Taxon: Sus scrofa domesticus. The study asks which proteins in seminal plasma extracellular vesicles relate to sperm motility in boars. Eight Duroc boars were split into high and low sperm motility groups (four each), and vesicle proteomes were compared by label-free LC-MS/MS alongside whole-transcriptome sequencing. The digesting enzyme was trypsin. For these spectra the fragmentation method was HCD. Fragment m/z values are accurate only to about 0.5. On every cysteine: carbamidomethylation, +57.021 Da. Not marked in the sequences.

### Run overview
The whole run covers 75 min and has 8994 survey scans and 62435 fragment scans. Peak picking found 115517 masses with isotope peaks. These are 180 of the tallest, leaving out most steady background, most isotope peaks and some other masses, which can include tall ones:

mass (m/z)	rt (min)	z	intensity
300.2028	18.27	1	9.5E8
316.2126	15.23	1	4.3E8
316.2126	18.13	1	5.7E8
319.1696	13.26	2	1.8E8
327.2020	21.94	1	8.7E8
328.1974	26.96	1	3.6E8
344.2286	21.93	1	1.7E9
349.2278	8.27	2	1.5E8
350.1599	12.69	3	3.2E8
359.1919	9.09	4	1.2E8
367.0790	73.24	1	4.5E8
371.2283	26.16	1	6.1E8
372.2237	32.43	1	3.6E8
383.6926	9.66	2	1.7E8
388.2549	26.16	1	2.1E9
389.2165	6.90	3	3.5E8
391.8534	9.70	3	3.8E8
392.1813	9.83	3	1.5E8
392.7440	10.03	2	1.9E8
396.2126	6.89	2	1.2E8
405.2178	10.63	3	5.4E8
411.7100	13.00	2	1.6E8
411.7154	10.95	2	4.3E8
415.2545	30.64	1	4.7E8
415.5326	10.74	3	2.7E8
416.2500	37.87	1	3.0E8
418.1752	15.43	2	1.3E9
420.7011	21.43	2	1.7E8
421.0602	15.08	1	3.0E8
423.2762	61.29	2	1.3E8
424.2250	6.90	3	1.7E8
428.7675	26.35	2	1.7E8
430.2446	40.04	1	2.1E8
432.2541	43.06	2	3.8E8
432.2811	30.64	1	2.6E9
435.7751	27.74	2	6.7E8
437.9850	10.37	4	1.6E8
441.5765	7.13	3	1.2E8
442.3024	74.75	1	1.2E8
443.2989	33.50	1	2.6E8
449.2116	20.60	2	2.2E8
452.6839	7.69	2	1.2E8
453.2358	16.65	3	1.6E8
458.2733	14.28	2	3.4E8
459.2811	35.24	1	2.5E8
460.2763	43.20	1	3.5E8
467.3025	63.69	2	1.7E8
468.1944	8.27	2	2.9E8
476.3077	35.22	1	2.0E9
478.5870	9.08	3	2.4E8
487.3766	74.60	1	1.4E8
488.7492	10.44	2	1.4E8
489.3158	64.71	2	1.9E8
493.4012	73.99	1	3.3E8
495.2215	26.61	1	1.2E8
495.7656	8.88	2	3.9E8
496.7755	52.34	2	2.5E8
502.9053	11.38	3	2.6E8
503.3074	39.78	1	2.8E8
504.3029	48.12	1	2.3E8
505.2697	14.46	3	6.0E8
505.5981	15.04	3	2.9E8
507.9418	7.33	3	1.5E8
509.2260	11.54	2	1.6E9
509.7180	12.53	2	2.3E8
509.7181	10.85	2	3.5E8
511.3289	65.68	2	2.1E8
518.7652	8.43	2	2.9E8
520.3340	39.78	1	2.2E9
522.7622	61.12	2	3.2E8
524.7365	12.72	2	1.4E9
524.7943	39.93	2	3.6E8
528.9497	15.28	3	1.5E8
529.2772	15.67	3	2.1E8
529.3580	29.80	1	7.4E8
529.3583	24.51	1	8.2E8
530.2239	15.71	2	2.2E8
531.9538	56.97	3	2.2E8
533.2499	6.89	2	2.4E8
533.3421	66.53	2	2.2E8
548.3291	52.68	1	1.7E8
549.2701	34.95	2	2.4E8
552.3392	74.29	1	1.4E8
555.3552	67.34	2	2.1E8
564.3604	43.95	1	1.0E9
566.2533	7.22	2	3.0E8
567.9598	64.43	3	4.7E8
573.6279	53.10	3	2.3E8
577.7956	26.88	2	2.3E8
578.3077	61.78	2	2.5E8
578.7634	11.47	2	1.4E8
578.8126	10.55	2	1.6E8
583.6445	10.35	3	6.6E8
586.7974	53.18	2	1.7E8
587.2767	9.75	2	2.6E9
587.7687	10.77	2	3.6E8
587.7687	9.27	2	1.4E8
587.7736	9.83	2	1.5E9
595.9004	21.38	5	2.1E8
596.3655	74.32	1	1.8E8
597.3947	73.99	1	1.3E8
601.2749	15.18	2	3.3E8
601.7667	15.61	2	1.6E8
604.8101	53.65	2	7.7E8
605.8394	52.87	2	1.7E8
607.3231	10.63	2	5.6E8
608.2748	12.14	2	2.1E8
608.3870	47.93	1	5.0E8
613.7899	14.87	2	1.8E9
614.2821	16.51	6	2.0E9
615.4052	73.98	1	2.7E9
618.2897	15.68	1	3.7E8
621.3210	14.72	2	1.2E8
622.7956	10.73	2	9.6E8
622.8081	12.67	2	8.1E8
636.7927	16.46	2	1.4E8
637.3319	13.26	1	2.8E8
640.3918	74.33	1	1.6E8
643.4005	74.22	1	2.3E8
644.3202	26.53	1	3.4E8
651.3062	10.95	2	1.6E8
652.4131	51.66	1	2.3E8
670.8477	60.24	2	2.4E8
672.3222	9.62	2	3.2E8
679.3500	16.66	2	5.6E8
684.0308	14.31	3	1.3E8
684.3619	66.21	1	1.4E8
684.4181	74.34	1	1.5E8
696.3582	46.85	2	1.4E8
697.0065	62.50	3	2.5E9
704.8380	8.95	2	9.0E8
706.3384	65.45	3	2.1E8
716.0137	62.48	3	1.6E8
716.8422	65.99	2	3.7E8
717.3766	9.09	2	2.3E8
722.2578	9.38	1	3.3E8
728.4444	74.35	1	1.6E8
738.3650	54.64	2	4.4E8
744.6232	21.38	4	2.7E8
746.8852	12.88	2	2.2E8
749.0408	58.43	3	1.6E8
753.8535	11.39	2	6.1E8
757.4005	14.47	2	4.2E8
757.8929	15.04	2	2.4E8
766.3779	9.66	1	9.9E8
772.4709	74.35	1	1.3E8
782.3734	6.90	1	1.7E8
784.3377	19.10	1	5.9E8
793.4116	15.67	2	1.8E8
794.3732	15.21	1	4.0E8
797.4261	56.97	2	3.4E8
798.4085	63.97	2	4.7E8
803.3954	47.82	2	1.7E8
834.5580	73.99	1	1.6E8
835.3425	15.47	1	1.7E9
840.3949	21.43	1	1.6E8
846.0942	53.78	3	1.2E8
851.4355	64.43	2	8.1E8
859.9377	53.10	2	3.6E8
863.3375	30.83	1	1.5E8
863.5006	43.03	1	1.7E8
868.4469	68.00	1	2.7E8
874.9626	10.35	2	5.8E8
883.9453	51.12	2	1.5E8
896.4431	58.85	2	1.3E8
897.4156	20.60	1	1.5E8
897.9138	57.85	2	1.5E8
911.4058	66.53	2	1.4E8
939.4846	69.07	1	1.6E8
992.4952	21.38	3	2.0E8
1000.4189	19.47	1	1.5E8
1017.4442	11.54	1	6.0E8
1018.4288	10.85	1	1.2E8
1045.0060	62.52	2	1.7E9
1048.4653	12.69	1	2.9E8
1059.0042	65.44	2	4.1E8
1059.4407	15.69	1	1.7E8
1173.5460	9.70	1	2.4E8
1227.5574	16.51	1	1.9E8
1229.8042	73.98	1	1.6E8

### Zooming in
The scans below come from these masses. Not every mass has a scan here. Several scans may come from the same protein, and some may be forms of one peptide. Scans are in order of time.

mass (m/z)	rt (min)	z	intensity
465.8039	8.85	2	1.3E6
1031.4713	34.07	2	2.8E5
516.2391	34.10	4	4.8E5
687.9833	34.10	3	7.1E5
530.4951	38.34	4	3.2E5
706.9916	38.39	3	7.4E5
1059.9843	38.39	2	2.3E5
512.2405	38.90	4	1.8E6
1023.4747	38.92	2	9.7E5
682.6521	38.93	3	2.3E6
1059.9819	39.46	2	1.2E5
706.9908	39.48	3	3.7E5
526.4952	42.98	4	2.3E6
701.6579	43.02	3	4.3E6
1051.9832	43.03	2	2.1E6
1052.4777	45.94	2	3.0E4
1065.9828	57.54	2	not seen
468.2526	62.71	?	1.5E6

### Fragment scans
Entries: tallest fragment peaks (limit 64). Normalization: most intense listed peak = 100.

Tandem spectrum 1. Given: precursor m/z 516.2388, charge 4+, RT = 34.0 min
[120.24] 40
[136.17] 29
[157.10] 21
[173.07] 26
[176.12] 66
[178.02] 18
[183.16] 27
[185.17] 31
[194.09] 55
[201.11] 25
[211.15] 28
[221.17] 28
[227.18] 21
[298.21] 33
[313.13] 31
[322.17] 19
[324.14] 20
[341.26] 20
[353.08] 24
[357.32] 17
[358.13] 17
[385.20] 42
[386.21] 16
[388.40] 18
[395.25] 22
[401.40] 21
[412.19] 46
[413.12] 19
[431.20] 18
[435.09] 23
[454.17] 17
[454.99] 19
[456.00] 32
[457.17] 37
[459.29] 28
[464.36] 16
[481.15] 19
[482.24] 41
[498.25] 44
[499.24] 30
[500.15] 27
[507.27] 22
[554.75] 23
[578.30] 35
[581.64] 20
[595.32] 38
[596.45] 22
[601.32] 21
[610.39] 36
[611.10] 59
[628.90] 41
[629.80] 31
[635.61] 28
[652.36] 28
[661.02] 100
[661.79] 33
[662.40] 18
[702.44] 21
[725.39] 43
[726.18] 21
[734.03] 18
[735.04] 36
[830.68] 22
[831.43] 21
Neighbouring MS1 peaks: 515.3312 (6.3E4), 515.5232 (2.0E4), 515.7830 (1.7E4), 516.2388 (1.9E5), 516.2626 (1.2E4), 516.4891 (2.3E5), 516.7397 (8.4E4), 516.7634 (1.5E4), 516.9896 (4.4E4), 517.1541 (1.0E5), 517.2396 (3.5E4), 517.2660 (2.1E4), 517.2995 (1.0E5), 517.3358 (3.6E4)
Match: IAAEPLFTGYCNHEHRM(+15.99) (high)
Source protein: Beta-hexosaminidase subunit beta (HEXB, Q29548)
Fragment assignments: [(120.24, "immonium F"), (136.17, "immonium Y"), (157.10, "a2"), (185.17, "b2"), (322.17, "y2"), (385.20, "b4"), (459.29, "y3"), (482.24, "b5"), (581.64, "y8++"), (595.32, "b6"), (610.39, "y9++"), (661.02, "y10++"), (725.39, "y5")]

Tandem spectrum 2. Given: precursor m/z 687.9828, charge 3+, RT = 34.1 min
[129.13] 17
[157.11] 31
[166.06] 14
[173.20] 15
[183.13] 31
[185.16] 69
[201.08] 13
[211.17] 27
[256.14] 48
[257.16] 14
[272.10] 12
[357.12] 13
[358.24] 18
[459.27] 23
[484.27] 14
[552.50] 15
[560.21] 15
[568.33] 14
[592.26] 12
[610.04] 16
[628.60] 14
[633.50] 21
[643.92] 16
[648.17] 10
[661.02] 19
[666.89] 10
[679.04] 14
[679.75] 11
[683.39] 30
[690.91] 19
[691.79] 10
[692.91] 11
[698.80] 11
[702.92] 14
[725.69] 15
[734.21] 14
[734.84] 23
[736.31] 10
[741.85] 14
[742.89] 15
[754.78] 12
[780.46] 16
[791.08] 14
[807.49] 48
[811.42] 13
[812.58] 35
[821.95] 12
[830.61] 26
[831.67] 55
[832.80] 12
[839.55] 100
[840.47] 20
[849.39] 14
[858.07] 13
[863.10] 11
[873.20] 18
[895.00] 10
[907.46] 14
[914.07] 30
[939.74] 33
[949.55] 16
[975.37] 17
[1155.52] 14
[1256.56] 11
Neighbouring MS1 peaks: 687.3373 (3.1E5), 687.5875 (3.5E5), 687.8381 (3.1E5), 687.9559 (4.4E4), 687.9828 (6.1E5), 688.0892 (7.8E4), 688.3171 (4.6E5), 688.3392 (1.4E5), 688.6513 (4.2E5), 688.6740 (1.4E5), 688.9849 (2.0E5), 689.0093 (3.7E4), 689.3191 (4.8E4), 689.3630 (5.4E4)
The same neutral mass as scan 1, at another charge and at about the same time. Shared peaks include that scan's b2, y3 and y10++.
Match: IAAEPLFTGYCNHEHRM(+15.99) (high)
Source protein: Beta-hexosaminidase subunit beta (HEXB, Q29548)
Fragment assignments: [(157.11, "a2"), (166.06, "y1"), (185.16, "b2"), (256.14, "b3"), (459.27, "y3"), (560.21, "y13+++"), (661.02, "y10++"), (734.21, "y11++"), (791.08, "y12++"), (839.55, "y13++ or y6"), (939.74, "y15++"), (975.37, "y16++")]

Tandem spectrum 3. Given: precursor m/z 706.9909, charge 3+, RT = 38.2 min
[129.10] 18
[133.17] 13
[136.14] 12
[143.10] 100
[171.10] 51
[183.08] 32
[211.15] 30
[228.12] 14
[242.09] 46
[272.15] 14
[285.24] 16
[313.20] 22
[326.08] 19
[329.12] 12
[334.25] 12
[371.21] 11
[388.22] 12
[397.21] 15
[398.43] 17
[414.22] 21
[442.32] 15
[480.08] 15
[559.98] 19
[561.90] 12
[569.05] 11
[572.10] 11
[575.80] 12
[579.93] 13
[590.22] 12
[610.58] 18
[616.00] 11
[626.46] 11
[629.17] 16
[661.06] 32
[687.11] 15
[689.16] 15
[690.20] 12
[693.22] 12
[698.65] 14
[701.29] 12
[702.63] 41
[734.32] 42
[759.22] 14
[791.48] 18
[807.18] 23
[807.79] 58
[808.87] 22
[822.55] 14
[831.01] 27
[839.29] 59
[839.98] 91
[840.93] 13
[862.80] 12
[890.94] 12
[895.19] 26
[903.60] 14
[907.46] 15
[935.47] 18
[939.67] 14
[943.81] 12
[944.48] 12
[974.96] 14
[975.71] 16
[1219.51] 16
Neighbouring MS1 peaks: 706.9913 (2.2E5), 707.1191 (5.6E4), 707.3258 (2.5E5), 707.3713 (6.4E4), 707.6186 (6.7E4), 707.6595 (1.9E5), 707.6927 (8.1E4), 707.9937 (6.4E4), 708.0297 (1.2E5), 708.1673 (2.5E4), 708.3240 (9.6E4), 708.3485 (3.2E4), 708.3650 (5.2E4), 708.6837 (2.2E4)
Relative to scan 2, the neutral mass is about 57.02 Da heavier. Recurring here: that scan's y10++, y11++, y15++ and y16++. Shifted by that mass: scan 2's b2 to 242.09 (b3 here), b3 to 313.20 (b4 here).
Match: GIAAEPLFTGYCNHEHRM(+15.99) (low); alternatively GIAAEPLFTGYCNH(+15.99)EHRM (very low)
These differ only in where the modification sits.
Source protein: Beta-hexosaminidase subunit beta (HEXB, Q29548)
Fragment assignments for the leading candidate: [(136.14, "immonium Y"), (143.10, "a2"), (171.10, "b2"), (242.09, "b3"), (313.20, "b4"), (414.22, "a5"), (610.58, "y9++"), (661.06, "y10++"), (701.29, "p-H2O+++"), (734.32, "y11++"), (831.01, "b15++"), (839.29, "y6"), (939.67, "y15++"), (974.96, "y16++"), (1219.51, "y9")]

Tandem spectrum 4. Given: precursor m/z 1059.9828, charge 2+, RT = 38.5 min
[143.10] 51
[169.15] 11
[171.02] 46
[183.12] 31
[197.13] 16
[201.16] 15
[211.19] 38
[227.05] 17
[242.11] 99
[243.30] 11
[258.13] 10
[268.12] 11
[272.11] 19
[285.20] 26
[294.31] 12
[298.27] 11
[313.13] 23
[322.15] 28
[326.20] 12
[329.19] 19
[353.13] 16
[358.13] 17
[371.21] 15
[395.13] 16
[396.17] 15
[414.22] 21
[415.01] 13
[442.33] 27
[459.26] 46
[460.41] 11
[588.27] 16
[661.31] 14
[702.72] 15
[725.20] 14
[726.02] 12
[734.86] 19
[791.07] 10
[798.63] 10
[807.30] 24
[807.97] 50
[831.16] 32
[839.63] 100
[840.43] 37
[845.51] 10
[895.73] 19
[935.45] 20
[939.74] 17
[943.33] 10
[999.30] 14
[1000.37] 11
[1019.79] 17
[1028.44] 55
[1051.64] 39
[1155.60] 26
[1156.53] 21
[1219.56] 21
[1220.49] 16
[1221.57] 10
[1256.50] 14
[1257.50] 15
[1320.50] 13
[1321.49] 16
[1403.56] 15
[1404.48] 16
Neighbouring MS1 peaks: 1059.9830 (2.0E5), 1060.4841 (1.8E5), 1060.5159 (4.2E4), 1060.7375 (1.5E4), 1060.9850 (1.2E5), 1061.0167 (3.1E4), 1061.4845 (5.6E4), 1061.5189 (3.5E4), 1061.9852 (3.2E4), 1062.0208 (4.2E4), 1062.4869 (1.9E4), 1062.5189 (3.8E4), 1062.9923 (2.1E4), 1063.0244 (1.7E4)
Against scan 2, this peptide measures about 57.02 Da heavier. The peaks in common include that scan's y3 and y12++. Shifted by that mass: that scan's b2 to 242.11 (b3 here), b3 to 313.13 (b4 here).
Match: GIAAEPLFTGYCNHEHRM(+15.99) (high)
Source protein: Beta-hexosaminidase subunit beta (HEXB, Q29548)
Fragment assignments: [(143.10, "a2"), (171.02, "b2"), (242.11, "b3"), (285.20, "a4"), (313.13, "b4"), (322.15, "y2"), (414.22, "a5"), (442.33, "b5"), (459.26, "y3"), (460.41, "y3 M+1"), (588.27, "y4"), (725.20, "y5"), (791.07, "y12++"), (831.16, "b15++"), (839.63, "y13++ or y6"), (939.74, "y15++ or b10-H2O"), (999.30, "y7"), (1000.37, "y7 M+1"), (1219.56, "y9"), (1220.49, "y9 M+1"), (1320.50, "y10")]

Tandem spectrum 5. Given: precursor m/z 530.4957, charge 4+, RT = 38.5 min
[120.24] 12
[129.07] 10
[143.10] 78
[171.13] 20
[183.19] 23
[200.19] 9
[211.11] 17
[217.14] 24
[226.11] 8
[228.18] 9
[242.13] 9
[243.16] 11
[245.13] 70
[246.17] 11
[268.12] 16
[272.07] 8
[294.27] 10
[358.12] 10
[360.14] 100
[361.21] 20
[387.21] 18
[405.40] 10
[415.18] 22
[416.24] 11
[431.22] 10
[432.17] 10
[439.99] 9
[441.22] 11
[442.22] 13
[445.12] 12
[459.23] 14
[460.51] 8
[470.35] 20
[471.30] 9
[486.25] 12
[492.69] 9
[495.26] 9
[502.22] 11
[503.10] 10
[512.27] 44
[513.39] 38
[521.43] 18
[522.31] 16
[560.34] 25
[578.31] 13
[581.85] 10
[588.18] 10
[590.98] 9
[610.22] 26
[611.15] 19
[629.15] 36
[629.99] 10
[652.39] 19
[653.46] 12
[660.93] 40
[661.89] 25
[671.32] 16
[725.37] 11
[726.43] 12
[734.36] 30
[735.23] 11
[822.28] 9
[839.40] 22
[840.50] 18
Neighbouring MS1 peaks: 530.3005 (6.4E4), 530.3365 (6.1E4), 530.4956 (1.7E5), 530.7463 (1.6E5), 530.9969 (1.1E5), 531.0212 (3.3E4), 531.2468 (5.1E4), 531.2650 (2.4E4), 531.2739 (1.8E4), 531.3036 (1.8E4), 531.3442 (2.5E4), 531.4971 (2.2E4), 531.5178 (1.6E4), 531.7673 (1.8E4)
The same neutral mass as scan 4, in a different charge state and at about the same time. The peaks in common include scan 4's b2, b3, y3, y4 and y5.
Match: GIAAEPLFTGYCNHEHRM(+15.99) (fairly high)
Source protein: Beta-hexosaminidase subunit beta (HEXB, Q29548)
Fragment assignments: [(120.24, "immonium F"), (143.10, "a2"), (171.13, "b2"), (242.13, "b3"), (441.22, "y3-H2O or y10+++"), (459.23, "y3"), (588.18, "y4"), (610.22, "y9++"), (652.39, "b7"), (660.93, "y10++"), (725.37, "y5"), (734.36, "y11++"), (839.40, "y6 or y13++")]

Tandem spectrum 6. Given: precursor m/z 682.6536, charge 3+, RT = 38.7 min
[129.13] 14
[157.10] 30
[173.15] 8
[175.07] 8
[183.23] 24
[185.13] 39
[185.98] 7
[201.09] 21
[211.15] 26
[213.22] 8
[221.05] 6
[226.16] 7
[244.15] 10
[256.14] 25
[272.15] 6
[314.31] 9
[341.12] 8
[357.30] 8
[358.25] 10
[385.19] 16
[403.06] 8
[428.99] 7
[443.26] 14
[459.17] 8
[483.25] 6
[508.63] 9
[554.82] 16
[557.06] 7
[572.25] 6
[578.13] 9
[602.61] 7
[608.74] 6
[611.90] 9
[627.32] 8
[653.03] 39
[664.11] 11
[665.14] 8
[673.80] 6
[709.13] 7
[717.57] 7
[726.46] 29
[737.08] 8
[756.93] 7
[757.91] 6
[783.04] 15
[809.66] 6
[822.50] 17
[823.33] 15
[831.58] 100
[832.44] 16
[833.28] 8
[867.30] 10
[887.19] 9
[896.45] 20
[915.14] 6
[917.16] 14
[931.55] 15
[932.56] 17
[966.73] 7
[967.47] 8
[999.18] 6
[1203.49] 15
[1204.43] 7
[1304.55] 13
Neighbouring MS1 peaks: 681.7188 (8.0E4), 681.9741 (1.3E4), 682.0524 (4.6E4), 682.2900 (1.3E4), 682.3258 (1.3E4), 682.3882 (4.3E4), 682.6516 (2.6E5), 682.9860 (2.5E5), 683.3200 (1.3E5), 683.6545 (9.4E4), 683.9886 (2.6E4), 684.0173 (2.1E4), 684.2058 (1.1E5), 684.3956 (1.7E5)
Compared with scan 1, this peptide measures about 15.99 Da lighter. The peaks in common include that scan's b2 and b4. Shifted by that mass, divided by the ion's charge: that scan's y3 to 443.26, y10++ to 653.03.
Match: IAAEPLFTGYCNHEHRM (high)
Source protein: Beta-hexosaminidase subunit beta (HEXB, Q29548)
Fragment assignments: [(157.10, "a2"), (185.13, "b2"), (256.14, "b3"), (357.30, "a4"), (385.19, "b4"), (443.26, "y3"), (554.82, "y13+++"), (572.25, "y4"), (653.03, "y10++"), (726.46, "y11++"), (783.04, "y12++"), (822.50, "y13-H2O++"), (823.33, "y6"), (831.58, "y13++"), (931.55, "y15++"), (1203.49, "y9"), (1204.43, "y9 M+1"), (1304.55, "y10")]

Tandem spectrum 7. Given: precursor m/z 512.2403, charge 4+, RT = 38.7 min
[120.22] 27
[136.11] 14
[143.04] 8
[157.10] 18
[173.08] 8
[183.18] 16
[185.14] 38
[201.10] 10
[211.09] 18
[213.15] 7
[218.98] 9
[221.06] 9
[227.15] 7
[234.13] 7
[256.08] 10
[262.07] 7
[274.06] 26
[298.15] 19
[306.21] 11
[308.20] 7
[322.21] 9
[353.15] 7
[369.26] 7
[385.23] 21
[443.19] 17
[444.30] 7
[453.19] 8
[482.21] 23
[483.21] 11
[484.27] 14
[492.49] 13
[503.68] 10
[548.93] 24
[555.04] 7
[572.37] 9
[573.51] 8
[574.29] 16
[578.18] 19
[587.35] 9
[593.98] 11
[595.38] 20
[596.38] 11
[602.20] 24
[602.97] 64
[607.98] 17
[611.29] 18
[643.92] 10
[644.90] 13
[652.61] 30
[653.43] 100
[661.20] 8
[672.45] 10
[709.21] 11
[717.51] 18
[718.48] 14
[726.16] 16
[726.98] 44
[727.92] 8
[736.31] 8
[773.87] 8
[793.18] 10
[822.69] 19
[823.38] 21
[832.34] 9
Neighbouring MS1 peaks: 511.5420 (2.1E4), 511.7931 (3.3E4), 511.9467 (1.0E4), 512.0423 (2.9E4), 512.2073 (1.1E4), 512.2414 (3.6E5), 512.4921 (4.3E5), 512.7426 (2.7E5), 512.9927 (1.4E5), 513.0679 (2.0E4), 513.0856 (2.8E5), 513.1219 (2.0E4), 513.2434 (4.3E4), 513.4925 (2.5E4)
Same neutral mass as scan 6, in a different charge state and at about the same time. The peaks in common include scan 6's b2, b3, b4, y3, y4, y6 and y10++.
Match: IAAEPLFTGYCNHEHRM (high)
Source protein: Beta-hexosaminidase subunit beta (HEXB, Q29548)
Fragment assignments: [(120.22, "immonium F"), (136.11, "immonium Y"), (157.10, "a2"), (185.14, "b2"), (256.08, "b3"), (306.21, "y2"), (385.23, "b4"), (443.19, "y3"), (482.21, "b5"), (572.37, "y4"), (595.38, "b6"), (602.20, "y9++"), (652.61, "y10++"), (709.21, "y5"), (773.87, "y12-H2O++"), (823.38, "y6")]

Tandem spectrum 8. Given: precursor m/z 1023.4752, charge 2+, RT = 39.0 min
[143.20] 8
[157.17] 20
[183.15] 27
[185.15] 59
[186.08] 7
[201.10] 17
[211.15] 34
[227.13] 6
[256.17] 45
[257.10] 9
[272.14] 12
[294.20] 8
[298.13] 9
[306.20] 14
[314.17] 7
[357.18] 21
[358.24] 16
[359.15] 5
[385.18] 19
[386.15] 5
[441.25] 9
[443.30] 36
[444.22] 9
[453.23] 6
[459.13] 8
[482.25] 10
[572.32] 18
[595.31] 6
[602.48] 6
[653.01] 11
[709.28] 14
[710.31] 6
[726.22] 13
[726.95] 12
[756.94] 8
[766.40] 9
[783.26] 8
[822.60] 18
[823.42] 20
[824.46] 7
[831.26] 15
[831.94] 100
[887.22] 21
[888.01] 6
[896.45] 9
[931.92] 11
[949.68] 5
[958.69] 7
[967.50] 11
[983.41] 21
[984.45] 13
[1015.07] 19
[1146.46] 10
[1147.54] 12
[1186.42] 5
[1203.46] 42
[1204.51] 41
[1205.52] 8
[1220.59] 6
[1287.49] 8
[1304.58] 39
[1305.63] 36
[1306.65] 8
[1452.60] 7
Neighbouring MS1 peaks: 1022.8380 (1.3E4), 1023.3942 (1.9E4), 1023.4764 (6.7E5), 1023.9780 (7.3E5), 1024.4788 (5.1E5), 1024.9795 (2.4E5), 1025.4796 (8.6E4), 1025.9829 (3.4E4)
The same neutral mass as scan 6, at another charge and at about the same time. Shared peaks include that scan's b3, b4, y3, y4, y6, y9, y10 and y10++.
Match: IAAEPLFTGYCNHEHRM (high)
Source protein: Beta-hexosaminidase subunit beta (HEXB, Q29548)
Fragment assignments: [(157.17, "a2"), (185.15, "b2"), (256.17, "b3"), (306.20, "y2"), (357.18, "a4"), (385.18, "b4"), (386.15, "b4 M+1"), (443.30, "y3"), (444.22, "y3 M+1"), (482.25, "b5"), (572.32, "y4"), (595.31, "b6"), (602.48, "y9++"), (653.01, "y10++"), (709.28, "y5"), (710.31, "y5 M+1"), (822.60, "y13-H2O++"), (823.42, "y6"), (824.46, "y6 M+1"), (983.41, "y7"), (984.45, "y7 M+1"), (1146.46, "y8"), (1186.42, "y9-NH3"), (1203.46, "y9"), (1287.49, "y10-NH3"), (1304.58, "y10"), (1305.63, "y10 M+1")]

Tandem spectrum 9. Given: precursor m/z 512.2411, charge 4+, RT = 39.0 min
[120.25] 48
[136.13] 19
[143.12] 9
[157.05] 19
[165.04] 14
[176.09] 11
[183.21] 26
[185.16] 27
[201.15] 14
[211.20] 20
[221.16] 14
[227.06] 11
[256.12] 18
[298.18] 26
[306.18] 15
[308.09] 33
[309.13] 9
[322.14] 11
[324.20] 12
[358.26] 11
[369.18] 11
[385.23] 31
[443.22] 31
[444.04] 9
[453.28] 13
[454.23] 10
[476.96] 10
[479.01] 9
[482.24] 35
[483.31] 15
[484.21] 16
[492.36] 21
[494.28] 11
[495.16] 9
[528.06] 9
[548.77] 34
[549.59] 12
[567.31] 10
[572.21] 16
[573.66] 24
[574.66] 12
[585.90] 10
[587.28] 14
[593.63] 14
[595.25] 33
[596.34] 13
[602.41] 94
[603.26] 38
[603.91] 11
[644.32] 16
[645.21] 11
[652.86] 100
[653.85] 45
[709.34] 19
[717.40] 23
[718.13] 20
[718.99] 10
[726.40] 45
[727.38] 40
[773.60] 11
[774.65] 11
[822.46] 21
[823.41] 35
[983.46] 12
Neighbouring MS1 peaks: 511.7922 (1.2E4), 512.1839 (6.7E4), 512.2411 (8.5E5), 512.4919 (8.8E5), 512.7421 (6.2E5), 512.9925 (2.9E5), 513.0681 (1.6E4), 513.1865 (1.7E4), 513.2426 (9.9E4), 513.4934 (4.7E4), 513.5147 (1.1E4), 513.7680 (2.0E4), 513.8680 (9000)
The same neutral mass as scan 8, in a different charge state and at about the same time. Recurring here: scan 8's y2, y3, y4, y5, y6, y7, y9++ and y10++.
Match: IAAEPLFTGYCNHEHRM (high)
Source protein: Beta-hexosaminidase subunit beta (HEXB, Q29548)
Fragment assignments: [(120.25, "immonium F"), (136.13, "immonium Y"), (185.16, "b2"), (256.12, "b3"), (306.18, "y2"), (385.23, "b4"), (443.22, "y3"), (444.04, "y3 M+1"), (482.24, "b5"), (483.31, "b5 M+1"), (492.36, "y7++"), (572.21, "y4"), (573.66, "y8++"), (595.25, "b6"), (596.34, "b6 M+1"), (602.41, "y9++"), (652.86, "y10++"), (709.34, "y5"), (726.40, "y11++"), (823.41, "y6"), (983.46, "y7")]

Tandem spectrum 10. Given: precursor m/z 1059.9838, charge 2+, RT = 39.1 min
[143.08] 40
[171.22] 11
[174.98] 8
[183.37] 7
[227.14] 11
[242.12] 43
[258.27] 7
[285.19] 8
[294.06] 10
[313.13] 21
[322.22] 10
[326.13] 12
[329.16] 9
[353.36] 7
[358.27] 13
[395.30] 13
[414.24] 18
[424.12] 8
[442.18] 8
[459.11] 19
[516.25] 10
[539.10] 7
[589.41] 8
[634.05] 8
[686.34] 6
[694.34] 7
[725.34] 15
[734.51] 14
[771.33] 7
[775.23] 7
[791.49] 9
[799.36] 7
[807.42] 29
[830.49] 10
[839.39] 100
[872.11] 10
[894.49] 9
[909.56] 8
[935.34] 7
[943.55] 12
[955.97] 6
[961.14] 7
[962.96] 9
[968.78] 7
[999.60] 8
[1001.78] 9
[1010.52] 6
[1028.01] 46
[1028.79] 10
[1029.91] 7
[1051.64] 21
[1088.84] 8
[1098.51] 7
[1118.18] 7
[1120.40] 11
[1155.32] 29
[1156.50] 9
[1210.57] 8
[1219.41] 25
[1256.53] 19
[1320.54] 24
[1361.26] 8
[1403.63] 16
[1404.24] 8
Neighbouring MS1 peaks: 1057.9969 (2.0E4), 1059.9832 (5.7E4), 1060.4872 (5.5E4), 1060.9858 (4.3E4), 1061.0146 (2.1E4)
The same neutral mass as scan 5, at another charge. Shared peaks include scan 5's b2, b3, y3, y5 and y11++.
Match: GIAAEPLFTGYCNHEHRM(+15.99) (high)
Source protein: Beta-hexosaminidase subunit beta (HEXB, Q29548)
Fragment assignments: [(143.08, "a2"), (171.22, "b2"), (242.12, "b3"), (285.19, "a4"), (313.13, "b4"), (322.22, "y2"), (414.24, "a5"), (424.12, "b5-H2O"), (442.18, "b5"), (459.11, "y3"), (539.10, "b6"), (725.34, "y5"), (734.51, "y11++"), (771.33, "a8"), (799.36, "b8"), (839.39, "y6"), (999.60, "y7"), (1120.40, "b11"), (1219.41, "y9"), (1320.54, "y10")]

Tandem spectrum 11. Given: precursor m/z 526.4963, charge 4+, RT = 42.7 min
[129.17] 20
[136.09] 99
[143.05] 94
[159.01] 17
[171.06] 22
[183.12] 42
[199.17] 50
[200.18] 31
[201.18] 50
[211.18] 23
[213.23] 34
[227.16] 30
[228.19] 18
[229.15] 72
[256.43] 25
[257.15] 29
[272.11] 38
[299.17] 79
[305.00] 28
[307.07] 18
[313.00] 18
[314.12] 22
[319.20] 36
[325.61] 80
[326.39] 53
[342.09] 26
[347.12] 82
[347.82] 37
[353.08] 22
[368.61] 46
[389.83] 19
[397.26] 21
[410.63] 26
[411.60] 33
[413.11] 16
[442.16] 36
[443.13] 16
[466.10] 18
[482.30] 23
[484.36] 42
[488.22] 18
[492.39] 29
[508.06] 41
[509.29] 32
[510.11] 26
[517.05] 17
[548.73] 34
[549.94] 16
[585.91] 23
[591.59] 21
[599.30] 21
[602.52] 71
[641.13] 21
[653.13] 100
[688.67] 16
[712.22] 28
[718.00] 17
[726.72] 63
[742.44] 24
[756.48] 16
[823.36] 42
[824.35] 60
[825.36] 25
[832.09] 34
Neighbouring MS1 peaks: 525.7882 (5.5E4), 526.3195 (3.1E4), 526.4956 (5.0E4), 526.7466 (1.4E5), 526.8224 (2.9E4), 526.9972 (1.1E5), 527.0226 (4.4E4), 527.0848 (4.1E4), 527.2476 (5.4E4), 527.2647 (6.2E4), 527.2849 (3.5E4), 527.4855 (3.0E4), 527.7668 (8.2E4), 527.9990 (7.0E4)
Against scan 4, the neutral mass is about 15.99 Da lighter. The peaks in common include scan 4's b2, b4 and b5.
Match: GIAAEPLFTGYCNHEHRM (high)
Source protein: Beta-hexosaminidase subunit beta (HEXB, Q29548)
Fragment assignments: [(136.09, "immonium Y"), (143.05, "a2"), (171.06, "b2"), (313.00, "b4"), (442.16, "b5"), (492.39, "y7++"), (602.52, "y9++"), (641.13, "b12++"), (653.13, "y10++"), (726.72, "y11++"), (823.36, "y6")]

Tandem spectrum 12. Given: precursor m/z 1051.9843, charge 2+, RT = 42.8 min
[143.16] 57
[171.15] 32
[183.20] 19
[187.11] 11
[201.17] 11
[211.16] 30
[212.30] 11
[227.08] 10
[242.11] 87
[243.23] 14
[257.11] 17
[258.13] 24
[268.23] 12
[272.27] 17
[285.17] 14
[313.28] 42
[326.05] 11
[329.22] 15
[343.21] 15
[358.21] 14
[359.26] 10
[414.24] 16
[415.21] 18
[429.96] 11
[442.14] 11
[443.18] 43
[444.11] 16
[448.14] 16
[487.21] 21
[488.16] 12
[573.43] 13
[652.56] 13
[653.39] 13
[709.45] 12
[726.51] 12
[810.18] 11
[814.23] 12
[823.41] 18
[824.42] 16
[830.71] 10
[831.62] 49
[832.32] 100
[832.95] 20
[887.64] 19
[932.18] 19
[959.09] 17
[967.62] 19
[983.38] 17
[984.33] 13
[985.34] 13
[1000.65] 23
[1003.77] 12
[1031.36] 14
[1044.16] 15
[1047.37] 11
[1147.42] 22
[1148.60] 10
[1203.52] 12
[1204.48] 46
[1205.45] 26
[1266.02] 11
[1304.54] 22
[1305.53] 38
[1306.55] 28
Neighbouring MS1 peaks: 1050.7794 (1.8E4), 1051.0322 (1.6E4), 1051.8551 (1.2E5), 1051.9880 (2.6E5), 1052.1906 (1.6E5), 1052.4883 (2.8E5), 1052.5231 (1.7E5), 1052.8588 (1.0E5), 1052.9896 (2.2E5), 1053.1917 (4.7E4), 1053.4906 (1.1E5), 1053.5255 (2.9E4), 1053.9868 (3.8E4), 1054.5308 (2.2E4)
The same neutral mass as scan 11, at another charge and at about the same time. The peaks in common include scan 11's b2, b4, b5, y6 and y11++.
Match: GIAAEPLFTGYCNHEHRM (high)
Source protein: Beta-hexosaminidase subunit beta (HEXB, Q29548)
Fragment assignments: [(143.16, "a2"), (171.15, "b2"), (242.11, "b3"), (285.17, "a4"), (313.28, "b4"), (414.24, "a5"), (442.14, "b5"), (443.18, "y3"), (444.11, "y3 M+1"), (709.45, "y5"), (726.51, "y11++"), (823.41, "y6"), (831.62, "y13++"), (983.38, "y7"), (984.33, "y7 M+1"), (1203.52, "y9"), (1304.54, "y10")]

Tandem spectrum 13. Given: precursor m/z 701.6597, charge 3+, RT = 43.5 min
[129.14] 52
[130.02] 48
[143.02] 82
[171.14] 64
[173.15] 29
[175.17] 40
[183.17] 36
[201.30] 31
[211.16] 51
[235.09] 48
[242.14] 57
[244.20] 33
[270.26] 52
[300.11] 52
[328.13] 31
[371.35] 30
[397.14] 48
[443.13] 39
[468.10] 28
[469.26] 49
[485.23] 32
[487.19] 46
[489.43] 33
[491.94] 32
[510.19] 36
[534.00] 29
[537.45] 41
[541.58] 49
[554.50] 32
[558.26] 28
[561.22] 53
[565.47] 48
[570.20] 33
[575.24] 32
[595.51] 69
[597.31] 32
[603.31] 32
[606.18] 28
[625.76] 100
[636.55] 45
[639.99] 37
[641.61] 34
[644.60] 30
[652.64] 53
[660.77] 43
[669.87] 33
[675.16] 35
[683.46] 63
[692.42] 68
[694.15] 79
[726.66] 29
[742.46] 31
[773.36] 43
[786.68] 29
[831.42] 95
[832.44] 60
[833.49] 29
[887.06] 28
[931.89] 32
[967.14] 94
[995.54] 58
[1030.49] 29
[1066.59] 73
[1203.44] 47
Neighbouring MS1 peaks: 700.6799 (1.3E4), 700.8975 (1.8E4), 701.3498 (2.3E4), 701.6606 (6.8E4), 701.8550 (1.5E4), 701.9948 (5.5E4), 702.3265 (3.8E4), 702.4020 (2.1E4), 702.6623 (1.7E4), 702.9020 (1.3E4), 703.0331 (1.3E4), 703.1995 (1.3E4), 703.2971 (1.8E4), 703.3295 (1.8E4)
Same neutral mass as scan 12, at another charge. Recurring here: scan 12's b2, b3, y3, y9 and y11++.
Match: GIAAEPLFTGYCNHEHRM (fairly high)
Source protein: Beta-hexosaminidase subunit beta (HEXB, Q29548)
Fragment assignments: [(143.02, "a2"), (171.14, "b2"), (242.14, "b3"), (443.13, "y3"), (561.22, "b11++"), (726.66, "y11++"), (887.06, "y14-H2O++"), (931.89, "y15++"), (967.14, "y16++"), (1203.44, "y9")]

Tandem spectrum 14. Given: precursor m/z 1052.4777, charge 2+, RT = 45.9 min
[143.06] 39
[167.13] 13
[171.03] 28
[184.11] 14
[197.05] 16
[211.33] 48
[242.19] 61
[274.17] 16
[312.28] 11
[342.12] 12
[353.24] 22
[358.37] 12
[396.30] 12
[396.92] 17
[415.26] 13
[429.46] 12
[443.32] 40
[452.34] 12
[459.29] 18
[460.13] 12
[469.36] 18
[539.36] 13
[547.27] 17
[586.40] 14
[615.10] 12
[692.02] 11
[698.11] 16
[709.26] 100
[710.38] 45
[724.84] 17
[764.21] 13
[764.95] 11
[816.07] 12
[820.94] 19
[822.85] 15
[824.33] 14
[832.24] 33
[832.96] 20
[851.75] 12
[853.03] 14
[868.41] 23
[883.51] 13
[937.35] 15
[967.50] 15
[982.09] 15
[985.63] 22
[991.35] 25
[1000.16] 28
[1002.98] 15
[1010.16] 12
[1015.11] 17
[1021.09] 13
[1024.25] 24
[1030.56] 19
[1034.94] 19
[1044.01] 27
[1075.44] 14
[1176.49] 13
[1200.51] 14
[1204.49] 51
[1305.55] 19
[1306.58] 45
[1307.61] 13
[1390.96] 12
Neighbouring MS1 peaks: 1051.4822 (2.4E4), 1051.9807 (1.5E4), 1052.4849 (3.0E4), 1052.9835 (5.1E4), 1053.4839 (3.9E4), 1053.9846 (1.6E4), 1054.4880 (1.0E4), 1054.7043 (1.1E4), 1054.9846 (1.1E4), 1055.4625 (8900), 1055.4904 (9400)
Compared with scan 13, this peptide measures about 0.98 Da heavier. Shared peaks include scan 13's b2, b3 and y3.
Match: GIAAEPLFTGYCN(+0.98)HEHRM (fairly high)
Source protein: Beta-hexosaminidase subunit beta (HEXB, Q29548)
Fragment assignments: [(143.06, "a2"), (171.03, "b2"), (242.19, "b3"), (443.32, "y3"), (539.36, "b6"), (709.26, "y5"), (710.38, "y5 M+1"), (824.33, "y6"), (832.24, "y13++"), (1024.25, "y17++"), (1204.49, "y9"), (1305.55, "y10")]

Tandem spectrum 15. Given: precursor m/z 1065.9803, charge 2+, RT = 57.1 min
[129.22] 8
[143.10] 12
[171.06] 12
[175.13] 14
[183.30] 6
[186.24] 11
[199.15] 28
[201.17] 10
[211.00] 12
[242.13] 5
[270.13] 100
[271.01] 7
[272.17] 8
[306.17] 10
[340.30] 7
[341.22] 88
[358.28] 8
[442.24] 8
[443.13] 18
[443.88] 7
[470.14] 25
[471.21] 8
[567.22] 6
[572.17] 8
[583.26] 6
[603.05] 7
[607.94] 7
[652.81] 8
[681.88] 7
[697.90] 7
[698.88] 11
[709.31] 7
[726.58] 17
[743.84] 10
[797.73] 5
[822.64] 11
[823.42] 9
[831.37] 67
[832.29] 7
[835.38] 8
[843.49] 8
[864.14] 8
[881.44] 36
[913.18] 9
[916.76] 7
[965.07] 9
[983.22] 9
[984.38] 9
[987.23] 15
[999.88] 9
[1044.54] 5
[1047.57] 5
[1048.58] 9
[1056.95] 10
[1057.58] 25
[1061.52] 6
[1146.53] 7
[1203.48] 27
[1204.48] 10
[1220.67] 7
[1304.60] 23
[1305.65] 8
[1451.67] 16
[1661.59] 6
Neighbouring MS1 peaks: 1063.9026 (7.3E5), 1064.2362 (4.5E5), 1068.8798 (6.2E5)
Compared with scan 13, this peptide measures about 27.99 Da heavier. Shared peaks include scan 13's y3, y9 and y11++. Moved by the same mass: that scan's b2 to 199.15, b3 to 270.13.
Match: (+27.99)-GIAAEPLFTGYCNHEHRM (fairly high)
Source protein: Beta-hexosaminidase subunit beta (HEXB, Q29548)
Fragment assignments: [(171.06, "a2"), (199.15, "b2"), (242.13, "a3"), (270.13, "b3"), (306.17, "y2"), (341.22, "b4"), (442.24, "a5"), (443.13, "y3"), (470.14, "b5"), (471.21, "b5 M+1"), (567.22, "b6"), (572.17, "y4"), (652.81, "y10++"), (709.31, "y5"), (726.58, "y11++"), (831.37, "y13++"), (1056.95, "p-H2O++"), (1146.53, "y8"), (1203.48, "y9"), (1204.48, "y9 M+1"), (1304.60, "y10"), (1305.65, "y10 M+1"), (1451.67, "y11"), (1661.59, "y13")]

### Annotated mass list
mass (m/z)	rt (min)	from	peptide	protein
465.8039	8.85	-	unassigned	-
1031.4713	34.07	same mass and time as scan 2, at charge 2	IAAEPLFTGYCNHEHRM(+15.99)	HEXB
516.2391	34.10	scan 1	IAAEPLFTGYCNHEHRM(+15.99)	HEXB
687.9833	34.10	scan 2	IAAEPLFTGYCNHEHRM(+15.99)	HEXB
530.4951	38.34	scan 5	GIAAEPLFTGYCNHEHRM(+15.99)	HEXB
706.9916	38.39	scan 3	GIAAEPLFTGYCNHEHRM(+15.99) (site uncertain)	HEXB
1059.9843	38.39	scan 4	GIAAEPLFTGYCNHEHRM(+15.99)	HEXB
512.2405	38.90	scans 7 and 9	IAAEPLFTGYCNHEHRM	HEXB
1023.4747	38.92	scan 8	IAAEPLFTGYCNHEHRM	HEXB
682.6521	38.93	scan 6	IAAEPLFTGYCNHEHRM	HEXB
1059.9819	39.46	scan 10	GIAAEPLFTGYCNHEHRM(+15.99)	HEXB
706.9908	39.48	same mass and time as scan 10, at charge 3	GIAAEPLFTGYCNHEHRM(+15.99)	HEXB
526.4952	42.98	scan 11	GIAAEPLFTGYCNHEHRM	HEXB
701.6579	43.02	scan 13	GIAAEPLFTGYCNHEHRM	HEXB
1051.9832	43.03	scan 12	GIAAEPLFTGYCNHEHRM	HEXB
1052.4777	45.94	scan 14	GIAAEPLFTGYCN(+0.98)HEHRM	HEXB
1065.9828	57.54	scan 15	(+27.99)-GIAAEPLFTGYCNHEHRM	HEXB
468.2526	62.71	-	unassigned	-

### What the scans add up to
- Scans 1, 2, 3, 4, 5, 6, 7, 8, 9, 10, 11, 12, 13, 14 and 15: 2 peptides of Beta-hexosaminidase subunit beta (HEXB, Q29548). These scans cover residues 514-531 of its 531 residues.